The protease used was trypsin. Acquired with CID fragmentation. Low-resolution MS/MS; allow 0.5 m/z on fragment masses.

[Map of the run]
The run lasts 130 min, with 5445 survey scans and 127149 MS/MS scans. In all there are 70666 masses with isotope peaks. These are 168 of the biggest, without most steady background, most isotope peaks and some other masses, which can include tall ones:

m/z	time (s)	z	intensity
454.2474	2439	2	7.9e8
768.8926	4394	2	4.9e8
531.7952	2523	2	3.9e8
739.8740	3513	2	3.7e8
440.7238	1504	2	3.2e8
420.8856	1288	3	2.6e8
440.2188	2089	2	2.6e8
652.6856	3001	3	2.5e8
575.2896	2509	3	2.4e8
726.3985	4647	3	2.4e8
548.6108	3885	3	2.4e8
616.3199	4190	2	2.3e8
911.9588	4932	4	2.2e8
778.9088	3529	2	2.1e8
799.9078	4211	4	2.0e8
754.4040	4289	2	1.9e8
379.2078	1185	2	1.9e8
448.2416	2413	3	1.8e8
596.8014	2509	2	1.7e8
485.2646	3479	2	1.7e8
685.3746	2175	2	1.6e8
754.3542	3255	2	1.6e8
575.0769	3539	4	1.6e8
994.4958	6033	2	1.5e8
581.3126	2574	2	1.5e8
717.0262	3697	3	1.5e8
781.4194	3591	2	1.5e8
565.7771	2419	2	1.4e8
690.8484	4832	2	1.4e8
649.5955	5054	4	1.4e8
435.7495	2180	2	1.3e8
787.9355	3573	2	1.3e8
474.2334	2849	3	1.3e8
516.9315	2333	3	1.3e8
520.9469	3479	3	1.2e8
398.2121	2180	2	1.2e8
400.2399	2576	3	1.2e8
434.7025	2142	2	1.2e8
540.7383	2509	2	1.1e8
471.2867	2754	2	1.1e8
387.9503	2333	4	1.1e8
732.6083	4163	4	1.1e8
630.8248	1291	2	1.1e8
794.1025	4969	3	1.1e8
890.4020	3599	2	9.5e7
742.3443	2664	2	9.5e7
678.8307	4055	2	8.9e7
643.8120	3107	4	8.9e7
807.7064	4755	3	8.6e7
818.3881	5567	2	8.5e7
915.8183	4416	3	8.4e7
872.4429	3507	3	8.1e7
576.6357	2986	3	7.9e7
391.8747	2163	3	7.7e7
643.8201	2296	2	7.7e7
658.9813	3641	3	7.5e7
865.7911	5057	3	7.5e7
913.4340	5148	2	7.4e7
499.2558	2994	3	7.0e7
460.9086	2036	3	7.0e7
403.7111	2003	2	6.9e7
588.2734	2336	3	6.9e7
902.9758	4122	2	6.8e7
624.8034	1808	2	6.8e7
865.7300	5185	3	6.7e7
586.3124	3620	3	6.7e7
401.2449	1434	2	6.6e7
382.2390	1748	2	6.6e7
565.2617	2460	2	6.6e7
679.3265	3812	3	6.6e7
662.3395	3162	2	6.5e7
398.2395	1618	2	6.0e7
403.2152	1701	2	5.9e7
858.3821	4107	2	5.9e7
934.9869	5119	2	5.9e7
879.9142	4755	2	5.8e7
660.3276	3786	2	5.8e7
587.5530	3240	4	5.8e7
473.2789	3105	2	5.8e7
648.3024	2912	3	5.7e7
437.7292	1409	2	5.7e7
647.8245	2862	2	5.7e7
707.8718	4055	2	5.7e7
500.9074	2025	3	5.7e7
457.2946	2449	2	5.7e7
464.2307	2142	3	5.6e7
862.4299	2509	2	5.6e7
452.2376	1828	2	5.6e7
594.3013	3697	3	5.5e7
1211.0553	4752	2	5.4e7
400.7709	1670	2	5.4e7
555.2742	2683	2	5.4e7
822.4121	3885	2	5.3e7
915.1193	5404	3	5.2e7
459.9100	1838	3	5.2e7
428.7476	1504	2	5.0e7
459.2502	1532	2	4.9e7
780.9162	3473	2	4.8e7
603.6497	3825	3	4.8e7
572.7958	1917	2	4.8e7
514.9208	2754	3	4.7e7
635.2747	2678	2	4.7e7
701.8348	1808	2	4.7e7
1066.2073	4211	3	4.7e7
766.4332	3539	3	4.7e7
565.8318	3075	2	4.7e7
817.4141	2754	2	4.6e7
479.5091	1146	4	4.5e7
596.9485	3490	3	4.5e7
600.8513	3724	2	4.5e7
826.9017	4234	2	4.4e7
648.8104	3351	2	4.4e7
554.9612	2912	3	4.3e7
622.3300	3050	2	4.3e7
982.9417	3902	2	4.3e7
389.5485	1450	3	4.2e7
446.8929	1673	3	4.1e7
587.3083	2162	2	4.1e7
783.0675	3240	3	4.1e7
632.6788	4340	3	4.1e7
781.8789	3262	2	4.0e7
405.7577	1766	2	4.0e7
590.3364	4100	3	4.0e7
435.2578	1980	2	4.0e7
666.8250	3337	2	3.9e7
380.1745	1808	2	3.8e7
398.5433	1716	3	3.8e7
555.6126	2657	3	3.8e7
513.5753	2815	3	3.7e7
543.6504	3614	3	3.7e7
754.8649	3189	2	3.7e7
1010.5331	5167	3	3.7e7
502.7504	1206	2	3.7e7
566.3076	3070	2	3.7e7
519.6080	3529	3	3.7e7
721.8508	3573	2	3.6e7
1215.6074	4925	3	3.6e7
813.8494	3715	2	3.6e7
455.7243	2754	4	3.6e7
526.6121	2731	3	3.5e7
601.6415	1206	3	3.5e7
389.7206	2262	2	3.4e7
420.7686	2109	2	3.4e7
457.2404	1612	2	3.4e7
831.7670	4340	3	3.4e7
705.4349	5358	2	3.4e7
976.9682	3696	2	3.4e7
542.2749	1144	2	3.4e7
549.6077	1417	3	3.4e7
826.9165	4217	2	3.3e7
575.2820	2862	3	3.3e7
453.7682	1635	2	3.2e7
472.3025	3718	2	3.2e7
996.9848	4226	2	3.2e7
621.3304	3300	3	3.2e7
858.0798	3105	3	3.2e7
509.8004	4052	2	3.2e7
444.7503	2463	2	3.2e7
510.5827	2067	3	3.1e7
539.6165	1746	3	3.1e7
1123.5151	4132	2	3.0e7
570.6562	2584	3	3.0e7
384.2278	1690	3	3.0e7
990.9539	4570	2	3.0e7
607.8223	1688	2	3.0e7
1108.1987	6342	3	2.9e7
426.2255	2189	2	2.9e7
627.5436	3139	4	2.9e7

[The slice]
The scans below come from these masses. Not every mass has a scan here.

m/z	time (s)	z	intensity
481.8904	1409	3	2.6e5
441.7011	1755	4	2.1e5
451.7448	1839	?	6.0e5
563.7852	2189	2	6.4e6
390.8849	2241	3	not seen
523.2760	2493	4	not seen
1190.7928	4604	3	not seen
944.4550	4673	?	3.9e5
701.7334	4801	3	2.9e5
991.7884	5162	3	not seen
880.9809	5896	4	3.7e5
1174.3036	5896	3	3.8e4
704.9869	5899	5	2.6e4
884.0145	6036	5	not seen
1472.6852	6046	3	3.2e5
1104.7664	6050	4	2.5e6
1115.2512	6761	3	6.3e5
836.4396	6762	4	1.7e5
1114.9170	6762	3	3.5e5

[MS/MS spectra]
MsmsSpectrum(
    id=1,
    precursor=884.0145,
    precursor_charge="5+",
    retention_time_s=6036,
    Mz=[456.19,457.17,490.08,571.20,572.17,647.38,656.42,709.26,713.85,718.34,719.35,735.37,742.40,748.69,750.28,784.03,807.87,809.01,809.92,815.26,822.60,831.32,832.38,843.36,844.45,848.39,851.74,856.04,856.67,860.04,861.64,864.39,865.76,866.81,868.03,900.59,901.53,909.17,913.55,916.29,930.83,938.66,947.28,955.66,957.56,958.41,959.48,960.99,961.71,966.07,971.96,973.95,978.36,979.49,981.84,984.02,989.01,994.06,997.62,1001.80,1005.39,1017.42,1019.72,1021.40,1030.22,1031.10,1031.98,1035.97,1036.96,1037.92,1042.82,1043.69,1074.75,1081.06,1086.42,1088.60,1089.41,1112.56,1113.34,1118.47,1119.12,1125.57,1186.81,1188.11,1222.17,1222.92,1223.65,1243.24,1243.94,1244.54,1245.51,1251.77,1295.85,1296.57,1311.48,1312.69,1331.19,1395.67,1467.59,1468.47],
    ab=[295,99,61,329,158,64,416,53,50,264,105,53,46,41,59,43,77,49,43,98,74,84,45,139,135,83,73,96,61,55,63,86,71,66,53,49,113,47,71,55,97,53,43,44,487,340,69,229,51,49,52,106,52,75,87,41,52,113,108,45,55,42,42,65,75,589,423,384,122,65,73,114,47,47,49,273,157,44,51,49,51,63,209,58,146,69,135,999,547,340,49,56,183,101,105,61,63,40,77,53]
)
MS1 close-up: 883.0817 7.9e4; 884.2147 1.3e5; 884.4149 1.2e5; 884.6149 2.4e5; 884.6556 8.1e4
Marked peaks:
1311.48	y11
656.42	y11(2+)
1244.54	y32(3+)
1186.81	b20(2+)
1222.17	b21(2+) +A
815.26	b21(3+)
1295.85	b22(2+) +F
864.39	b22(3+)
1395.67	b24(2+) +AE
930.83	b24(3+)
973.95	b25(3+) +E
997.62	b26(3+) +A
1035.97	b27(3+) +D
831.32	b7-H2O
Best match: LKPESMYETWEDDLDGIHIVAFAEEADPDGYEFLETLK
Reliability: 0.85
Other possibilities: n/a

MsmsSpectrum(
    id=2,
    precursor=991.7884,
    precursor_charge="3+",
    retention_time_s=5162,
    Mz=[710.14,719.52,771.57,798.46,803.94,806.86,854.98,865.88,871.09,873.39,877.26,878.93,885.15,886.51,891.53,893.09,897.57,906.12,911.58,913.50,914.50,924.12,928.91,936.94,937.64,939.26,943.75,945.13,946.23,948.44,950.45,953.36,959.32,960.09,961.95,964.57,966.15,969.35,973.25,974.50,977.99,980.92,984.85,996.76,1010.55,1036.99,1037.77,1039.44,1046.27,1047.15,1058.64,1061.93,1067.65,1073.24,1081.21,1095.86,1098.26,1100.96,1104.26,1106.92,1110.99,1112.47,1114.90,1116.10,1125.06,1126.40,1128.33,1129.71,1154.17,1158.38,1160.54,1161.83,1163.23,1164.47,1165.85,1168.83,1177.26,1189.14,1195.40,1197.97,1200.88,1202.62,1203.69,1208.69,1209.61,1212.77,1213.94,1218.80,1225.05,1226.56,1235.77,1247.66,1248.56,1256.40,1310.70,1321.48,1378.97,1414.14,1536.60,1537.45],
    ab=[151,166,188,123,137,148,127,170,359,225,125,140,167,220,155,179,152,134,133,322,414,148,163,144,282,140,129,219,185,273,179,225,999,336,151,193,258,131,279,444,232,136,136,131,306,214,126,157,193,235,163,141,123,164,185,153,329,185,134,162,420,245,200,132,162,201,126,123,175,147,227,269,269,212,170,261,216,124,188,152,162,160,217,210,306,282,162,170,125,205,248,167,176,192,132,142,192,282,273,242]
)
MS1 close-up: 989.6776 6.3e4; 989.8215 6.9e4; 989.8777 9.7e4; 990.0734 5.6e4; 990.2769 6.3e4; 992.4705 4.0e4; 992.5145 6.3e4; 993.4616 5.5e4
Marked peaks:
719.52	y12(2+)
906.12	y15(2+) +PYI
974.50	y16(2+) +H
1177.26	y19(2+) +EEF
1212.77	y20(2+) +A
871.09	y22(3+) +DA
1536.60	b13
964.57	b16(2+) +PFF
1414.14	b24(2+)
948.44	y9-H3PO4
959.32	precursor-H3PO4(3+)
1537.45	b13 13C
Best match: AYEDAAEEFHPYIPFFATFDS[+79.9663]KVAK
Reliability: 0.85
Other possibilities: AYEDAAEEFHPYIPFFAT[+79.9663]FDSKVAK [0.05]

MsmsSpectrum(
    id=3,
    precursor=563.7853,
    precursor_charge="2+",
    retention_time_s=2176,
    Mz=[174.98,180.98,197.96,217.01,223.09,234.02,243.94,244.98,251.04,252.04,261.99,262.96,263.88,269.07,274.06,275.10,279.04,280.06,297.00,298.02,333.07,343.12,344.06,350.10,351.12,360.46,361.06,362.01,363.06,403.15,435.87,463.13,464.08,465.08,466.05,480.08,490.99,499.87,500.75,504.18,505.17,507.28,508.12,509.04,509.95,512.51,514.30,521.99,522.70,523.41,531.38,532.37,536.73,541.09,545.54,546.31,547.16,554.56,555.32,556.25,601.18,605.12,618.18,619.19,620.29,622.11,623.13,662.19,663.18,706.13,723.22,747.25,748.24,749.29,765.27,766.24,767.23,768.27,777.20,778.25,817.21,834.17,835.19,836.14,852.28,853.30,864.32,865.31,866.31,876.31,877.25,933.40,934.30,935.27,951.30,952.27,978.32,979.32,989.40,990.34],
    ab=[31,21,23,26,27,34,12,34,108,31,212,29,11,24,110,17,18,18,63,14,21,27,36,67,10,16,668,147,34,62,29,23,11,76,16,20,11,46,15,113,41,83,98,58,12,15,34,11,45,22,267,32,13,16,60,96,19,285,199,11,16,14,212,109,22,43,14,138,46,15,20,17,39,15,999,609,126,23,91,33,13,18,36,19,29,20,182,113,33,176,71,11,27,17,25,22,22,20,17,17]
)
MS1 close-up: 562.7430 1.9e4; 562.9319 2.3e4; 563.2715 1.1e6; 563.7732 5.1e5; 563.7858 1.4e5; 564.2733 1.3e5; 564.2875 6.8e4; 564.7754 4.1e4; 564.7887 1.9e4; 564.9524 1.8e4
Marked peaks:
174.98	y1 +R
662.19	y5
777.20	y6 +D
876.31	y7 +V
507.28	y8(2+) +H
251.04	b2 +LH
350.10	b3 +V
465.08	b4 +D
274.06	y4-H2O(2+)
934.30	b8-H2O
223.09	a2
554.56	precursor-H2O(2+)
351.12	b3 13C
466.05	b4 13C
663.18	y5 13C
778.25	y6 13C
877.25	y7 13C
Best match: LHVDPENFR
Reliability: 0.80
Other possibilities: n/a

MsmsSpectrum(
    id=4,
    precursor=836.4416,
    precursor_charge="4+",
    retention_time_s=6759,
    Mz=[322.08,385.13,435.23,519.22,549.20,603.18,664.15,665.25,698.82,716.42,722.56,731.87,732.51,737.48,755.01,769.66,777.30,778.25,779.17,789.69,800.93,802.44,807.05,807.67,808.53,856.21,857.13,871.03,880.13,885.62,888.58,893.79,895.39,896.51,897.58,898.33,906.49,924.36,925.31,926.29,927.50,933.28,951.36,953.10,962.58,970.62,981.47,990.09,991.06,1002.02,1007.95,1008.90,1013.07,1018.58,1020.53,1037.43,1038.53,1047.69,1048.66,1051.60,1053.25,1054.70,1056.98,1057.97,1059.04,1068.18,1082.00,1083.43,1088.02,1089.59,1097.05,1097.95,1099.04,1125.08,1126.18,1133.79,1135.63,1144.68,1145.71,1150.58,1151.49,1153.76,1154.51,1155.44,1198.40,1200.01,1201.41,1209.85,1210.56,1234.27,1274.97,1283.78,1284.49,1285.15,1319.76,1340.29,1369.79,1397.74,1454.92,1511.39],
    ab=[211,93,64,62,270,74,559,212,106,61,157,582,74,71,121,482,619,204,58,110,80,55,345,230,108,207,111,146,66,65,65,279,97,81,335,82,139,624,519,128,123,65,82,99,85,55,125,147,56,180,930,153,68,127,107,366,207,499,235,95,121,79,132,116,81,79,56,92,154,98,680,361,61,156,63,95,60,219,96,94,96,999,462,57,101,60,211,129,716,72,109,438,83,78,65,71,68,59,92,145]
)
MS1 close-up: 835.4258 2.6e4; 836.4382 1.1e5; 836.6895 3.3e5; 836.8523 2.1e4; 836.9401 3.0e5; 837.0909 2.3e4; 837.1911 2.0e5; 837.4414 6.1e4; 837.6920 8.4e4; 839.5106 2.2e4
Marked peaks:
322.08	y2 +FR
435.23	y3 +I
549.20	y4 +N
664.15	y5 +D
777.30	y6 +I
924.36	y7 +F
1037.43	y8 +L
519.22	y8(2+)
1150.58	y9 +L
385.13	b4
897.58	b16(2+)
990.09	b18(2+) +GQ
1047.69	b19(2+) +D
1097.05	b20(2+) +V
1153.76	b21(2+) +L
1210.56	b22(2+) +L
1283.78	b23(2+) +F
1340.29	b24(2+) +I
1397.74	b25(2+) +D
1454.92	b26(2+) +N
1511.39	b27(2+) +I
1088.02	b20-H2O(2+)
1144.68	b21-H2O(2+)
1020.53	y26(3+) or y8-NH3
665.25	y5 13C
778.25	y6 13C
1038.53	y8 13C
Best match: VALTGLTVAEYFRDQEGQDVLLFIDNIFR
Reliability: 0.99
Other possibilities: n/a

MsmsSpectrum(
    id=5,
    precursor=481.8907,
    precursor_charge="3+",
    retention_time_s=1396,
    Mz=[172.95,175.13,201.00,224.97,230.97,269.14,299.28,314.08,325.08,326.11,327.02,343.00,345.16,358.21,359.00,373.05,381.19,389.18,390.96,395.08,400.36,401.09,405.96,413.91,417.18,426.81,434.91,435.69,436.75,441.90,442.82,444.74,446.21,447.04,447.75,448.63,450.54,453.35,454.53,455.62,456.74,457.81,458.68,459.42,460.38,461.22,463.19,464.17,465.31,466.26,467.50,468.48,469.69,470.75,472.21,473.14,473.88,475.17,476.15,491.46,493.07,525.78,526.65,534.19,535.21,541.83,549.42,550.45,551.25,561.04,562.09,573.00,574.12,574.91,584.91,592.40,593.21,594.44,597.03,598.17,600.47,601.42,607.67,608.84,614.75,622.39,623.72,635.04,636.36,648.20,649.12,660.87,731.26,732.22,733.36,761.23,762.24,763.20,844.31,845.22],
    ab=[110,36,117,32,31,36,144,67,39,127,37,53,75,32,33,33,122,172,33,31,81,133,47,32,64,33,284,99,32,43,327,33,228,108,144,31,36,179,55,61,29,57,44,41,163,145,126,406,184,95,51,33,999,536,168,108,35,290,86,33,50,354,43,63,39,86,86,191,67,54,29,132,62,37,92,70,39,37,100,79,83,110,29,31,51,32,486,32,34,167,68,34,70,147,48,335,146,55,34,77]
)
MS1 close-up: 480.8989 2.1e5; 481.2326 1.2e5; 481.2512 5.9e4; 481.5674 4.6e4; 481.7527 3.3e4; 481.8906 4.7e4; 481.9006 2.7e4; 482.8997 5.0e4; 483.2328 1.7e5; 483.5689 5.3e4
Marked peaks:
648.20	y6
201.00	b2 +AE
550.45	b12(2+)
649.12	y6 13C
Best match: AEDGAAPSPSSETPK
Reliability: 0.90
Other possibilities: n/a

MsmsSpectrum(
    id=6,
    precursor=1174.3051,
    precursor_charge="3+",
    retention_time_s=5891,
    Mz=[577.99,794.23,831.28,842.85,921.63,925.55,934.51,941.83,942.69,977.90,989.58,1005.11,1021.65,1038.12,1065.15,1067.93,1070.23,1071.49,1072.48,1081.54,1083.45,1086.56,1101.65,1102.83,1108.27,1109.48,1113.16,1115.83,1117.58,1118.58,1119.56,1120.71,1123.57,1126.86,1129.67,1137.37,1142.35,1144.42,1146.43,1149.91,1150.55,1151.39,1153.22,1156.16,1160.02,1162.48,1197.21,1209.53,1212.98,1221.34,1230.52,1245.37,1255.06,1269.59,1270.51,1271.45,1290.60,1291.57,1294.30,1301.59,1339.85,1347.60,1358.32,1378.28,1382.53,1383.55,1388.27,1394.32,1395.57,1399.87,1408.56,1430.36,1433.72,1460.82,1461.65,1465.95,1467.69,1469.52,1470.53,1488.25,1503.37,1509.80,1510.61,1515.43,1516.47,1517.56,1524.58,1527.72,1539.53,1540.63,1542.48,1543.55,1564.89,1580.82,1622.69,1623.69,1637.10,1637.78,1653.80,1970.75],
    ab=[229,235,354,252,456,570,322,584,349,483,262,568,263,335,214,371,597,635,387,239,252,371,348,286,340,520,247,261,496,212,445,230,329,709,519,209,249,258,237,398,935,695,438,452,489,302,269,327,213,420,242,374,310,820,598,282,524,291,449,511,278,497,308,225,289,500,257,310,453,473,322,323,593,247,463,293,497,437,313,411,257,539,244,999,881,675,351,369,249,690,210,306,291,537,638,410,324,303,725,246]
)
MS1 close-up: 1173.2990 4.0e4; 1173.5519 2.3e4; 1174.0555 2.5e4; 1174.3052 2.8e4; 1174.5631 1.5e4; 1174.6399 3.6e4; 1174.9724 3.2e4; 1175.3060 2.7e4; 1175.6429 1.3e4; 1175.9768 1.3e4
Marked peaks:
1081.54	y8
1269.59	y10 +ST
1382.53	y11 +L
1469.52	y12 +S
1540.63	y13 +A
1653.80	y14 +L
1515.43	y26(2+)
1070.23	b20(2+)
1126.86	b21(2+) +L
1294.30	b24(2+) +STF
1358.32	b25(2+) +Q
1488.25	b27(2+) +QM
1580.82	b28(2+) +W
1637.78	b29(2+) +I
934.51	y7 or b17(2+)
1270.51	y10 13C
1470.53	y12 13C
Best match: IIAPPERKYSVWIGGSILASLSTFQQMWITK
Reliability: 0.90
Other possibilities: n/a

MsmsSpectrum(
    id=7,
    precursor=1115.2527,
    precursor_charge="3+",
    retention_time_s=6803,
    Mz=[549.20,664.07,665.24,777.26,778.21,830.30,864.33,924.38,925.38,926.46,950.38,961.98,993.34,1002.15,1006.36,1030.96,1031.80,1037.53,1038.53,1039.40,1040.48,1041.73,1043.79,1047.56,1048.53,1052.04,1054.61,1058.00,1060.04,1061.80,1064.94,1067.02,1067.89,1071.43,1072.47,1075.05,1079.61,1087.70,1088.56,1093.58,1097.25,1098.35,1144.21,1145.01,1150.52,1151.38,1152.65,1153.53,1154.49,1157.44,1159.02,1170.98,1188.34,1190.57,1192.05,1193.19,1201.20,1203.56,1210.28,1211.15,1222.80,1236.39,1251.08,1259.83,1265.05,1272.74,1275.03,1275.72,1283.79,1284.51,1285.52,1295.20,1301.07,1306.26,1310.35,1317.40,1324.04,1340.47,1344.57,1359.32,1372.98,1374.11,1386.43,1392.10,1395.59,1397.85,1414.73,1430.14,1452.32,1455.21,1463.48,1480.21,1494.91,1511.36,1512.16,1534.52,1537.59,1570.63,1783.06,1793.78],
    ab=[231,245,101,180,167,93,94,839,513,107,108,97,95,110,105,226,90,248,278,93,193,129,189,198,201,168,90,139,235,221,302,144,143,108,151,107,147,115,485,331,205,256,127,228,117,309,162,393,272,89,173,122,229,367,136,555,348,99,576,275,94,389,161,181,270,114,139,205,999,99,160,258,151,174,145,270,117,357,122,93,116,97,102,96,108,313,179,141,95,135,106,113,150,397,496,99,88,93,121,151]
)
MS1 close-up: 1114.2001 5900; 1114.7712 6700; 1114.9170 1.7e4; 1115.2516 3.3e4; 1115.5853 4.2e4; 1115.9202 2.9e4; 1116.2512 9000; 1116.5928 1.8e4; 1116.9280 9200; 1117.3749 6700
Against scan 4, the neutral mass is about 1.00 Da heavier. The peaks in common include scan 4's b19(2+), b20(2+), b21(2+), b22(2+), b23(2+), b24(2+), b25(2+) and b26(2+).
Marked peaks:
1038.53	y8
1151.38	y9 +L
961.98	y16(2+)
1259.83	y20(2+)
1295.20	y21(2+) +A
1344.57	y22(2+) +V
1480.21	y25(2+) +GLT
1793.78	b16
1047.56	b19(2+) +GQD
1097.25	b20(2+) +V
1153.53	b21(2+) +L
1210.28	b22(2+) +L
1283.79	b23(2+) +F
1340.47	b24(2+) +I
1397.85	b25(2+) +D
1455.21	b26(2+) +N[+0.9840]
1512.16	b27(2+) +I
1201.20	b22-H2O(2+)
1039.40	y8 13C
Best match: VALTGLTVAEYFRDQEGQDVLLFIDN[+0.9840]IFR
Reliability: 0.65
Other possibilities: VALTGLTVAEYFRDQEGQDVLLFIDNIFR[+0.9840] [0.10]; VALTGLTVAEYFRDQEGQDVLLFIDNIFR via the M+1 peak [0.05]

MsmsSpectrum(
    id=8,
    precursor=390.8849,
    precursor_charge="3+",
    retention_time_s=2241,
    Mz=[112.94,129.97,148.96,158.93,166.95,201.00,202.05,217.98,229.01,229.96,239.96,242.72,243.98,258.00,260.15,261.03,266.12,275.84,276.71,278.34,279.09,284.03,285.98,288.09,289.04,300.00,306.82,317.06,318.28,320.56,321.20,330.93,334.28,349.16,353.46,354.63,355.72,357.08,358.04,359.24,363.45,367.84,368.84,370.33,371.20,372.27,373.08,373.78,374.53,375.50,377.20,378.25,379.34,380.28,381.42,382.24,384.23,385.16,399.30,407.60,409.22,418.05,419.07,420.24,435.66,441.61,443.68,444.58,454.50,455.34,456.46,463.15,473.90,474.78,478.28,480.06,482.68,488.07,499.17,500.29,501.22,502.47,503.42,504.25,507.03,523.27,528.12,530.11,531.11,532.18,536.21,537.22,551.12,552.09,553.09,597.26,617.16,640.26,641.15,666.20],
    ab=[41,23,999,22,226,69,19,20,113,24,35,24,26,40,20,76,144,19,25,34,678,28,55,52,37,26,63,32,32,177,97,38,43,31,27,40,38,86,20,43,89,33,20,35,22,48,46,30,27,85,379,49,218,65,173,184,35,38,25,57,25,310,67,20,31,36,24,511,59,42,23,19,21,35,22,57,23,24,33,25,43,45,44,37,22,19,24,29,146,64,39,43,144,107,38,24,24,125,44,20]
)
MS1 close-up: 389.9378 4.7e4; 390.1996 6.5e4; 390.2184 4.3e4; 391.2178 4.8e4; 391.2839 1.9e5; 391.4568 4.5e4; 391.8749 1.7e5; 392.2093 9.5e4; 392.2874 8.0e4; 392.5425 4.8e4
Marked peaks:
418.05	y3 +ENR
531.11	y4 +L
266.12	y4(2+)
258.00	b2 +RT
357.08	b3 +V
640.26	b5 +PW
320.56	b5(2+)
377.20	b6(2+) +L
158.93	Imm-W
358.04	b3 13C
419.07	y3 13C
532.18	y4 13C
641.15	b5 13C
Best match: RTVPWLENR
Reliability: 0.99
Other possibilities: n/a

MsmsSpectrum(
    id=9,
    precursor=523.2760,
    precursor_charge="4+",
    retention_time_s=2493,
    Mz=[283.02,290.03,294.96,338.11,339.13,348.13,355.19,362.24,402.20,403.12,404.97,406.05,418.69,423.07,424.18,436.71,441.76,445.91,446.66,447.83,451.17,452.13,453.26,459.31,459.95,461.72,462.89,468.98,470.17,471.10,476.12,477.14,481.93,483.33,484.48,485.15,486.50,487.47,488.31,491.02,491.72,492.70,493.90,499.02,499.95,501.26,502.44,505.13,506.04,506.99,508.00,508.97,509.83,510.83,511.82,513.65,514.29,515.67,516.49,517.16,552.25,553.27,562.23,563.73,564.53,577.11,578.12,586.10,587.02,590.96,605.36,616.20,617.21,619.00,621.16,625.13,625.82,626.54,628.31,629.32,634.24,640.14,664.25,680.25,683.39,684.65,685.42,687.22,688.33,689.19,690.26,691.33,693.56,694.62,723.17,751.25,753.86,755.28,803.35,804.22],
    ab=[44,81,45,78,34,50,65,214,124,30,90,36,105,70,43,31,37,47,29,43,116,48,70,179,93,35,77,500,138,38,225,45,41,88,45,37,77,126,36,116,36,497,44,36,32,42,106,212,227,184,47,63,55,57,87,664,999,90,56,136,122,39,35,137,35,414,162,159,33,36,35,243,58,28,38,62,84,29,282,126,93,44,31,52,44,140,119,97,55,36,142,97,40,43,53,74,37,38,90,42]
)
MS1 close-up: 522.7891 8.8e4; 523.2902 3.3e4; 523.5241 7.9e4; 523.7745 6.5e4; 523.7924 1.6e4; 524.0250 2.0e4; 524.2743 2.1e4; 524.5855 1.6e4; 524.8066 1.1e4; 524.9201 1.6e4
Marked peaks:
402.20	y4
684.65	y14(2+)
362.24	b6(2+)
418.69	b7(2+) +L
634.24	b12(2+)
468.98	b13(3+) +H
492.70	b14(3+) +A
403.12	y4 13C
Best match: RINMAHLCIAGSHAVNGVAR
Reliability: 0.95
Other possibilities: n/a

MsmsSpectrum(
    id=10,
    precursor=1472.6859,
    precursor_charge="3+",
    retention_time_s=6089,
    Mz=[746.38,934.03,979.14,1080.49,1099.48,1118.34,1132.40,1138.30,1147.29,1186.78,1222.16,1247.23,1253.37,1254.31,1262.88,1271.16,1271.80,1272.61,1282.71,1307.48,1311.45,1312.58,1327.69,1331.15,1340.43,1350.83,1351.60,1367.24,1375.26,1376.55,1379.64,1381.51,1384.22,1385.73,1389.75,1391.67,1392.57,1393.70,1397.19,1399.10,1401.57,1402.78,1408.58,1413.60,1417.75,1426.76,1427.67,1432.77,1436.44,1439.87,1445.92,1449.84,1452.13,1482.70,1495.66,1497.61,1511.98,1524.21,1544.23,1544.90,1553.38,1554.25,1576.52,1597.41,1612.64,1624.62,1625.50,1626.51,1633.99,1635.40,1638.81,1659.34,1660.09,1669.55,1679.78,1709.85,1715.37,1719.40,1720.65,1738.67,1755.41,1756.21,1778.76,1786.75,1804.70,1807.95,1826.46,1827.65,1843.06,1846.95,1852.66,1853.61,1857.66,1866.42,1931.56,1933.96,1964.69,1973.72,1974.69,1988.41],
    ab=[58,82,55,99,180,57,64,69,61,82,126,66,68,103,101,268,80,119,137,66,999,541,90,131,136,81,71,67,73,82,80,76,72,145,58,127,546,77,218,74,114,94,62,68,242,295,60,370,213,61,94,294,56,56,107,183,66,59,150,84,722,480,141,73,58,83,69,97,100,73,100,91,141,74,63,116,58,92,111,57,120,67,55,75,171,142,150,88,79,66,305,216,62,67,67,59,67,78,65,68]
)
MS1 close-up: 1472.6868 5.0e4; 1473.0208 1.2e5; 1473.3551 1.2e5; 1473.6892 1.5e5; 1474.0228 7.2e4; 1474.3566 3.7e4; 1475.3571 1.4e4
Same neutral mass as scan 1, at another charge. The peaks in common include scan 1's b20(2+), b21(2+) and y11.
Marked peaks:
1099.48	y9
1311.45	y11 +PD
1426.76	y12 +D
1497.61	y13 +A
1626.51	y14 +E
1973.72	y17 +FAE
1254.31	y22(2+)
1282.71	y23(2+) +G
1340.43	y24(2+) +D
1576.52	y28(2+)
1931.56	y33(2+)
1392.57	y36(3+) +PES
1624.62	b13
1852.66	b15 +LD
1080.49	b18(2+) +GIH
1186.78	b20(2+) +IV
1222.16	b21(2+) +A
1495.66	b26(2+)
1553.38	b27(2+) +D
1659.34	b29(2+) +PD
1408.58	y12-H2O
1738.67	y15-NH3
1376.55	b11-H2O
1720.65	b14-NH3
1544.23	b27-H2O(2+)
1331.15	b23(2+) or y24-H2O(2+)
1312.58	y11 13C
1427.67	y12 13C
1625.50	b13 13C
1853.61	b15 13C
Best match: LKPESMYETWEDDLDGIHIVAFAEEADPDGYEFLETLK
Reliability: 0.99
Other possibilities: n/a

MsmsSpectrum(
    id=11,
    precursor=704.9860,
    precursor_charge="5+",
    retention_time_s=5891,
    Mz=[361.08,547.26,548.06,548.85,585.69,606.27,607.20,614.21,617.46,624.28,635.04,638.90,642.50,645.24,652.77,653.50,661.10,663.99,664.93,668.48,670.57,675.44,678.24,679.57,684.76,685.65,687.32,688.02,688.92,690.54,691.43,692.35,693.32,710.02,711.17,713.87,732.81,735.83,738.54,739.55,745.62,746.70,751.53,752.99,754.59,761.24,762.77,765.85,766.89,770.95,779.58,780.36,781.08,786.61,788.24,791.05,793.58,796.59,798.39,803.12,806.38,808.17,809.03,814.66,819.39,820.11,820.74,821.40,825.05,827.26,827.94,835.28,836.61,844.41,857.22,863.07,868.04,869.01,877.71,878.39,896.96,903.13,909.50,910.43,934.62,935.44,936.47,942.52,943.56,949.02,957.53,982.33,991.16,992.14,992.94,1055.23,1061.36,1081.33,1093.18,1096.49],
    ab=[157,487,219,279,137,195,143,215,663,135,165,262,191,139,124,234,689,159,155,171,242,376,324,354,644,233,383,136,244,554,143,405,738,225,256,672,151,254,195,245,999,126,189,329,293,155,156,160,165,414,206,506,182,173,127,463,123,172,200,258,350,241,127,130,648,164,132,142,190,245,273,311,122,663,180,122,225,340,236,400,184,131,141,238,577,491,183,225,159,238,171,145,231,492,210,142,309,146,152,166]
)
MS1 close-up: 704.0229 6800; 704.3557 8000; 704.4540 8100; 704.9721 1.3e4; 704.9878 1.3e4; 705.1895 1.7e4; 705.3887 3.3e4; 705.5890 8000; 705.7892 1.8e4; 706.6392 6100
Marked peaks:
361.08	y3 +ITK
547.26	y4 +W
678.24	y5 +M
806.38	y6 +Q
1081.33	y8 +FQ
770.95	y13(2+)
878.39	b16(2+)
991.16	b18(2+) +IL
713.87	b20(3+) +AS
934.62	b17(2+) or y7
548.06	y4 13C
Best match: IIAPPERKYSVWIGGSILASLSTFQQMWITK
Reliability: 0.90
Other possibilities: n/a

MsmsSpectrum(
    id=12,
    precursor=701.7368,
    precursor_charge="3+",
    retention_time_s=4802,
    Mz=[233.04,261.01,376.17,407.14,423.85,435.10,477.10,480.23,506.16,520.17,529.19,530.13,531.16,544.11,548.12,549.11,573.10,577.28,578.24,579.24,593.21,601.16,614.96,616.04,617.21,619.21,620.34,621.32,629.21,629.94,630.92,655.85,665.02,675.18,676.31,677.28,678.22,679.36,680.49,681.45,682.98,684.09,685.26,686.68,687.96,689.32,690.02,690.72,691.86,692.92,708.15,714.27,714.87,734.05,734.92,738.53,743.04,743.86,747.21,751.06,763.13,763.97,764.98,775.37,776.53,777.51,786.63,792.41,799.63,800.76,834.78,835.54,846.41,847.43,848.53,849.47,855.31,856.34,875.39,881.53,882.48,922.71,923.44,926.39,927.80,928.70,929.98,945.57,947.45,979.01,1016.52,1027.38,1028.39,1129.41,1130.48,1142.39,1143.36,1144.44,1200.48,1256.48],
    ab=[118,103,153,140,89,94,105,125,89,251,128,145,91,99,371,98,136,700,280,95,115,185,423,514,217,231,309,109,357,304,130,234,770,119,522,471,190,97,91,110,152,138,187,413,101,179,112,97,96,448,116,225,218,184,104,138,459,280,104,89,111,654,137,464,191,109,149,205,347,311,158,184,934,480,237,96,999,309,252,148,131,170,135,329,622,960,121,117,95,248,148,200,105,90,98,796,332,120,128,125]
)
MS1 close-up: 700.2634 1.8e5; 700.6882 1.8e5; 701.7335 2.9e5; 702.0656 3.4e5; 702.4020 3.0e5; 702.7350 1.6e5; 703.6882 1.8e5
Marked peaks:
407.14	y3 +FLK
520.17	y4 +I
577.28	y5 +G
676.31	y6 +V
775.37	y7 +V
846.41	y8 +A
423.85	y8(2+)
1016.52	y10 +GI
614.96	y12(2+) +PD
743.04	y14(2+) +KQ
799.63	y15(2+) +L
927.80	y18(2+) +GEA
435.10	b4
506.16	b5 +A
619.21	b6 +L
747.21	b7 +K
875.39	b8 +Q
544.11	b10(2+) +PD
629.21	b12(2+) +GI
665.02	b13(2+) +A
714.27	b14(2+) +V
763.97	b15(2+) +V
792.41	b16(2+) +G
922.71	b18(2+) +IF
979.01	b19(2+) +L
601.16	b6-H2O
578.24	y5 13C
776.53	y7 13C
847.43	y8 13C
Best match: TFGEALKQPDGIAVVGIFLK
Reliability: 0.90
Other possibilities: n/a

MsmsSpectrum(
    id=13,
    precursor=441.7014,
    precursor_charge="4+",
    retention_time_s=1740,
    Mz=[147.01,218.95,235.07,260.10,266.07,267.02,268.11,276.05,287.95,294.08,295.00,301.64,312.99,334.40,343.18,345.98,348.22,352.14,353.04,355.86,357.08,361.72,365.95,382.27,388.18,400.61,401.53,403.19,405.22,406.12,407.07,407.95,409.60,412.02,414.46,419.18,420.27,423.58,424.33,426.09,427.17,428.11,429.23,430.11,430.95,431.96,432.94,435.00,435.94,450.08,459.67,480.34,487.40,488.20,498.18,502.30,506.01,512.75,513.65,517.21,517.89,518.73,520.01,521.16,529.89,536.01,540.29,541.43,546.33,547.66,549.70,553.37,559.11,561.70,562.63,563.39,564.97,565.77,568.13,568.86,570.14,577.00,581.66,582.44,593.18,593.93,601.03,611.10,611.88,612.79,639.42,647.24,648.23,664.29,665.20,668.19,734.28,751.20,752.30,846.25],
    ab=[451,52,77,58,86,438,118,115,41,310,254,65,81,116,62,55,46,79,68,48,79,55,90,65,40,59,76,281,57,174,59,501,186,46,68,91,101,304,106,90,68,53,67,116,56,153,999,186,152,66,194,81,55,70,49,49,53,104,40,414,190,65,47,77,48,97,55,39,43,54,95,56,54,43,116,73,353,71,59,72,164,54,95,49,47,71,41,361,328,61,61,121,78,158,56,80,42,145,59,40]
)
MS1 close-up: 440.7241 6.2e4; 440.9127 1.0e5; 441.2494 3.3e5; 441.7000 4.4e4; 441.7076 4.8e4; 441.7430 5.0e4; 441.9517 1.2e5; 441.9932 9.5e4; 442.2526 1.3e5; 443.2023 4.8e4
Marked peaks:
147.01	y1 +K
423.58	y8(2+)
536.01	y10(2+) +SH
260.10	b2 +C[+57.0215]V
459.67	b8(2+)
517.21	b9(2+) +D
581.66	b10(2+) +Q[+0.9840]
Best match: C[+57.0215]VAYAESHDQ[+0.9840]ALVGDK
Reliability: 0.30
Other possibilities: n/a

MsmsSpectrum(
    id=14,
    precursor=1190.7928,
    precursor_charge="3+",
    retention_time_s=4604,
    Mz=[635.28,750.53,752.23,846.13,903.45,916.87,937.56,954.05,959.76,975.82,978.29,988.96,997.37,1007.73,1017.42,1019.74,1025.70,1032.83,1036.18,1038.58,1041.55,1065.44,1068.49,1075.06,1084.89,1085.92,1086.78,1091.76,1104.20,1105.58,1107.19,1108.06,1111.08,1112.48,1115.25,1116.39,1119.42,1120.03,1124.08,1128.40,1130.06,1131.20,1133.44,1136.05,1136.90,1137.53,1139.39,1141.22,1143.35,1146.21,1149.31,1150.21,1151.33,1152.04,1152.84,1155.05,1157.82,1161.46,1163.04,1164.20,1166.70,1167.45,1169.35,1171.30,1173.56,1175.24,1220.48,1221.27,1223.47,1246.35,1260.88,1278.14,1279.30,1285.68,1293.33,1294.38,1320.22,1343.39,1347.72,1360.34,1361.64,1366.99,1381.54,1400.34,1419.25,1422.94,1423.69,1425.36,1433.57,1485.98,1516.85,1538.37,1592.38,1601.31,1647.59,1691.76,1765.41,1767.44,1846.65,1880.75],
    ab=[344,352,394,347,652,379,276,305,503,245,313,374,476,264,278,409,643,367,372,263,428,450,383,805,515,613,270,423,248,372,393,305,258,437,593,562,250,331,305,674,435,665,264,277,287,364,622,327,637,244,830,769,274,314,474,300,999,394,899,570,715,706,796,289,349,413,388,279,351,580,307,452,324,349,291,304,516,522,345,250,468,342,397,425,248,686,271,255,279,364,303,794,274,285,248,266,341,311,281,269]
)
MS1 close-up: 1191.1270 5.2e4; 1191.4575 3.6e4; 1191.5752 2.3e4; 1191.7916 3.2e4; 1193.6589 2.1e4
Marked peaks:
635.28	y6
1115.25	y10
1246.35	y11 +M
846.13	y15(2+)
903.45	y16(2+) +D
959.76	y17(2+) +L
1017.42	y18(2+) +D
1075.06	y19(2+) +D
1139.39	y20(2+) +E
1343.39	y23(2+) +EDY
1400.34	y24(2+) +D
1647.59	y28(2+)
1293.33	b10
1765.41	b14
1880.75	b15 +D
1163.04	b19(2+)
Best match: LYSEDYDEDYEDDLDSGNWMDSYDSTSNAR
Reliability: 0.99
Other possibilities: n/a

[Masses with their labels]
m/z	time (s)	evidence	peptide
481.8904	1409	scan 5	AEDGAAPSPSSETPK
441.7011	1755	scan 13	C[+57.0215]VAYAESHDQ[+0.9840]ALVGDK (only a guess)
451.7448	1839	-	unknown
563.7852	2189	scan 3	LHVDPENFR (uncertain)
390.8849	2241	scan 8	RTVPWLENR
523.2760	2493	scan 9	RINMAHLCIAGSHAVNGVAR
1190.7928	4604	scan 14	LYSEDYDEDYEDDLDSGNWMDSYDSTSNAR
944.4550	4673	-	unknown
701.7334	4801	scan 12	TFGEALKQPDGIAVVGIFLK
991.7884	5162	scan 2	AYEDAAEEFHPYIPFFATFDS[+79.9663]KVAK (site uncertain)
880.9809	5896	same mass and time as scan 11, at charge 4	IIAPPERKYSVWIGGSILASLSTFQQMWITK
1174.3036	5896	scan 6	IIAPPERKYSVWIGGSILASLSTFQQMWITK
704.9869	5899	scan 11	IIAPPERKYSVWIGGSILASLSTFQQMWITK
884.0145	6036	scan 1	LKPESMYETWEDDLDGIHIVAFAEEADPDGYEFLETLK
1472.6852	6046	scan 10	LKPESMYETWEDDLDGIHIVAFAEEADPDGYEFLETLK
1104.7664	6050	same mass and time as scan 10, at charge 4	LKPESMYETWEDDLDGIHIVAFAEEADPDGYEFLETLK
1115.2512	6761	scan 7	VALTGLTVAEYFRDQEGQDVLLFIDN[+0.9840]IFR (uncertain)
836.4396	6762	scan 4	VALTGLTVAEYFRDQEGQDVLLFIDNIFR
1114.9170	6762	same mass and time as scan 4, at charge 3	VALTGLTVAEYFRDQEGQDVLLFIDNIFR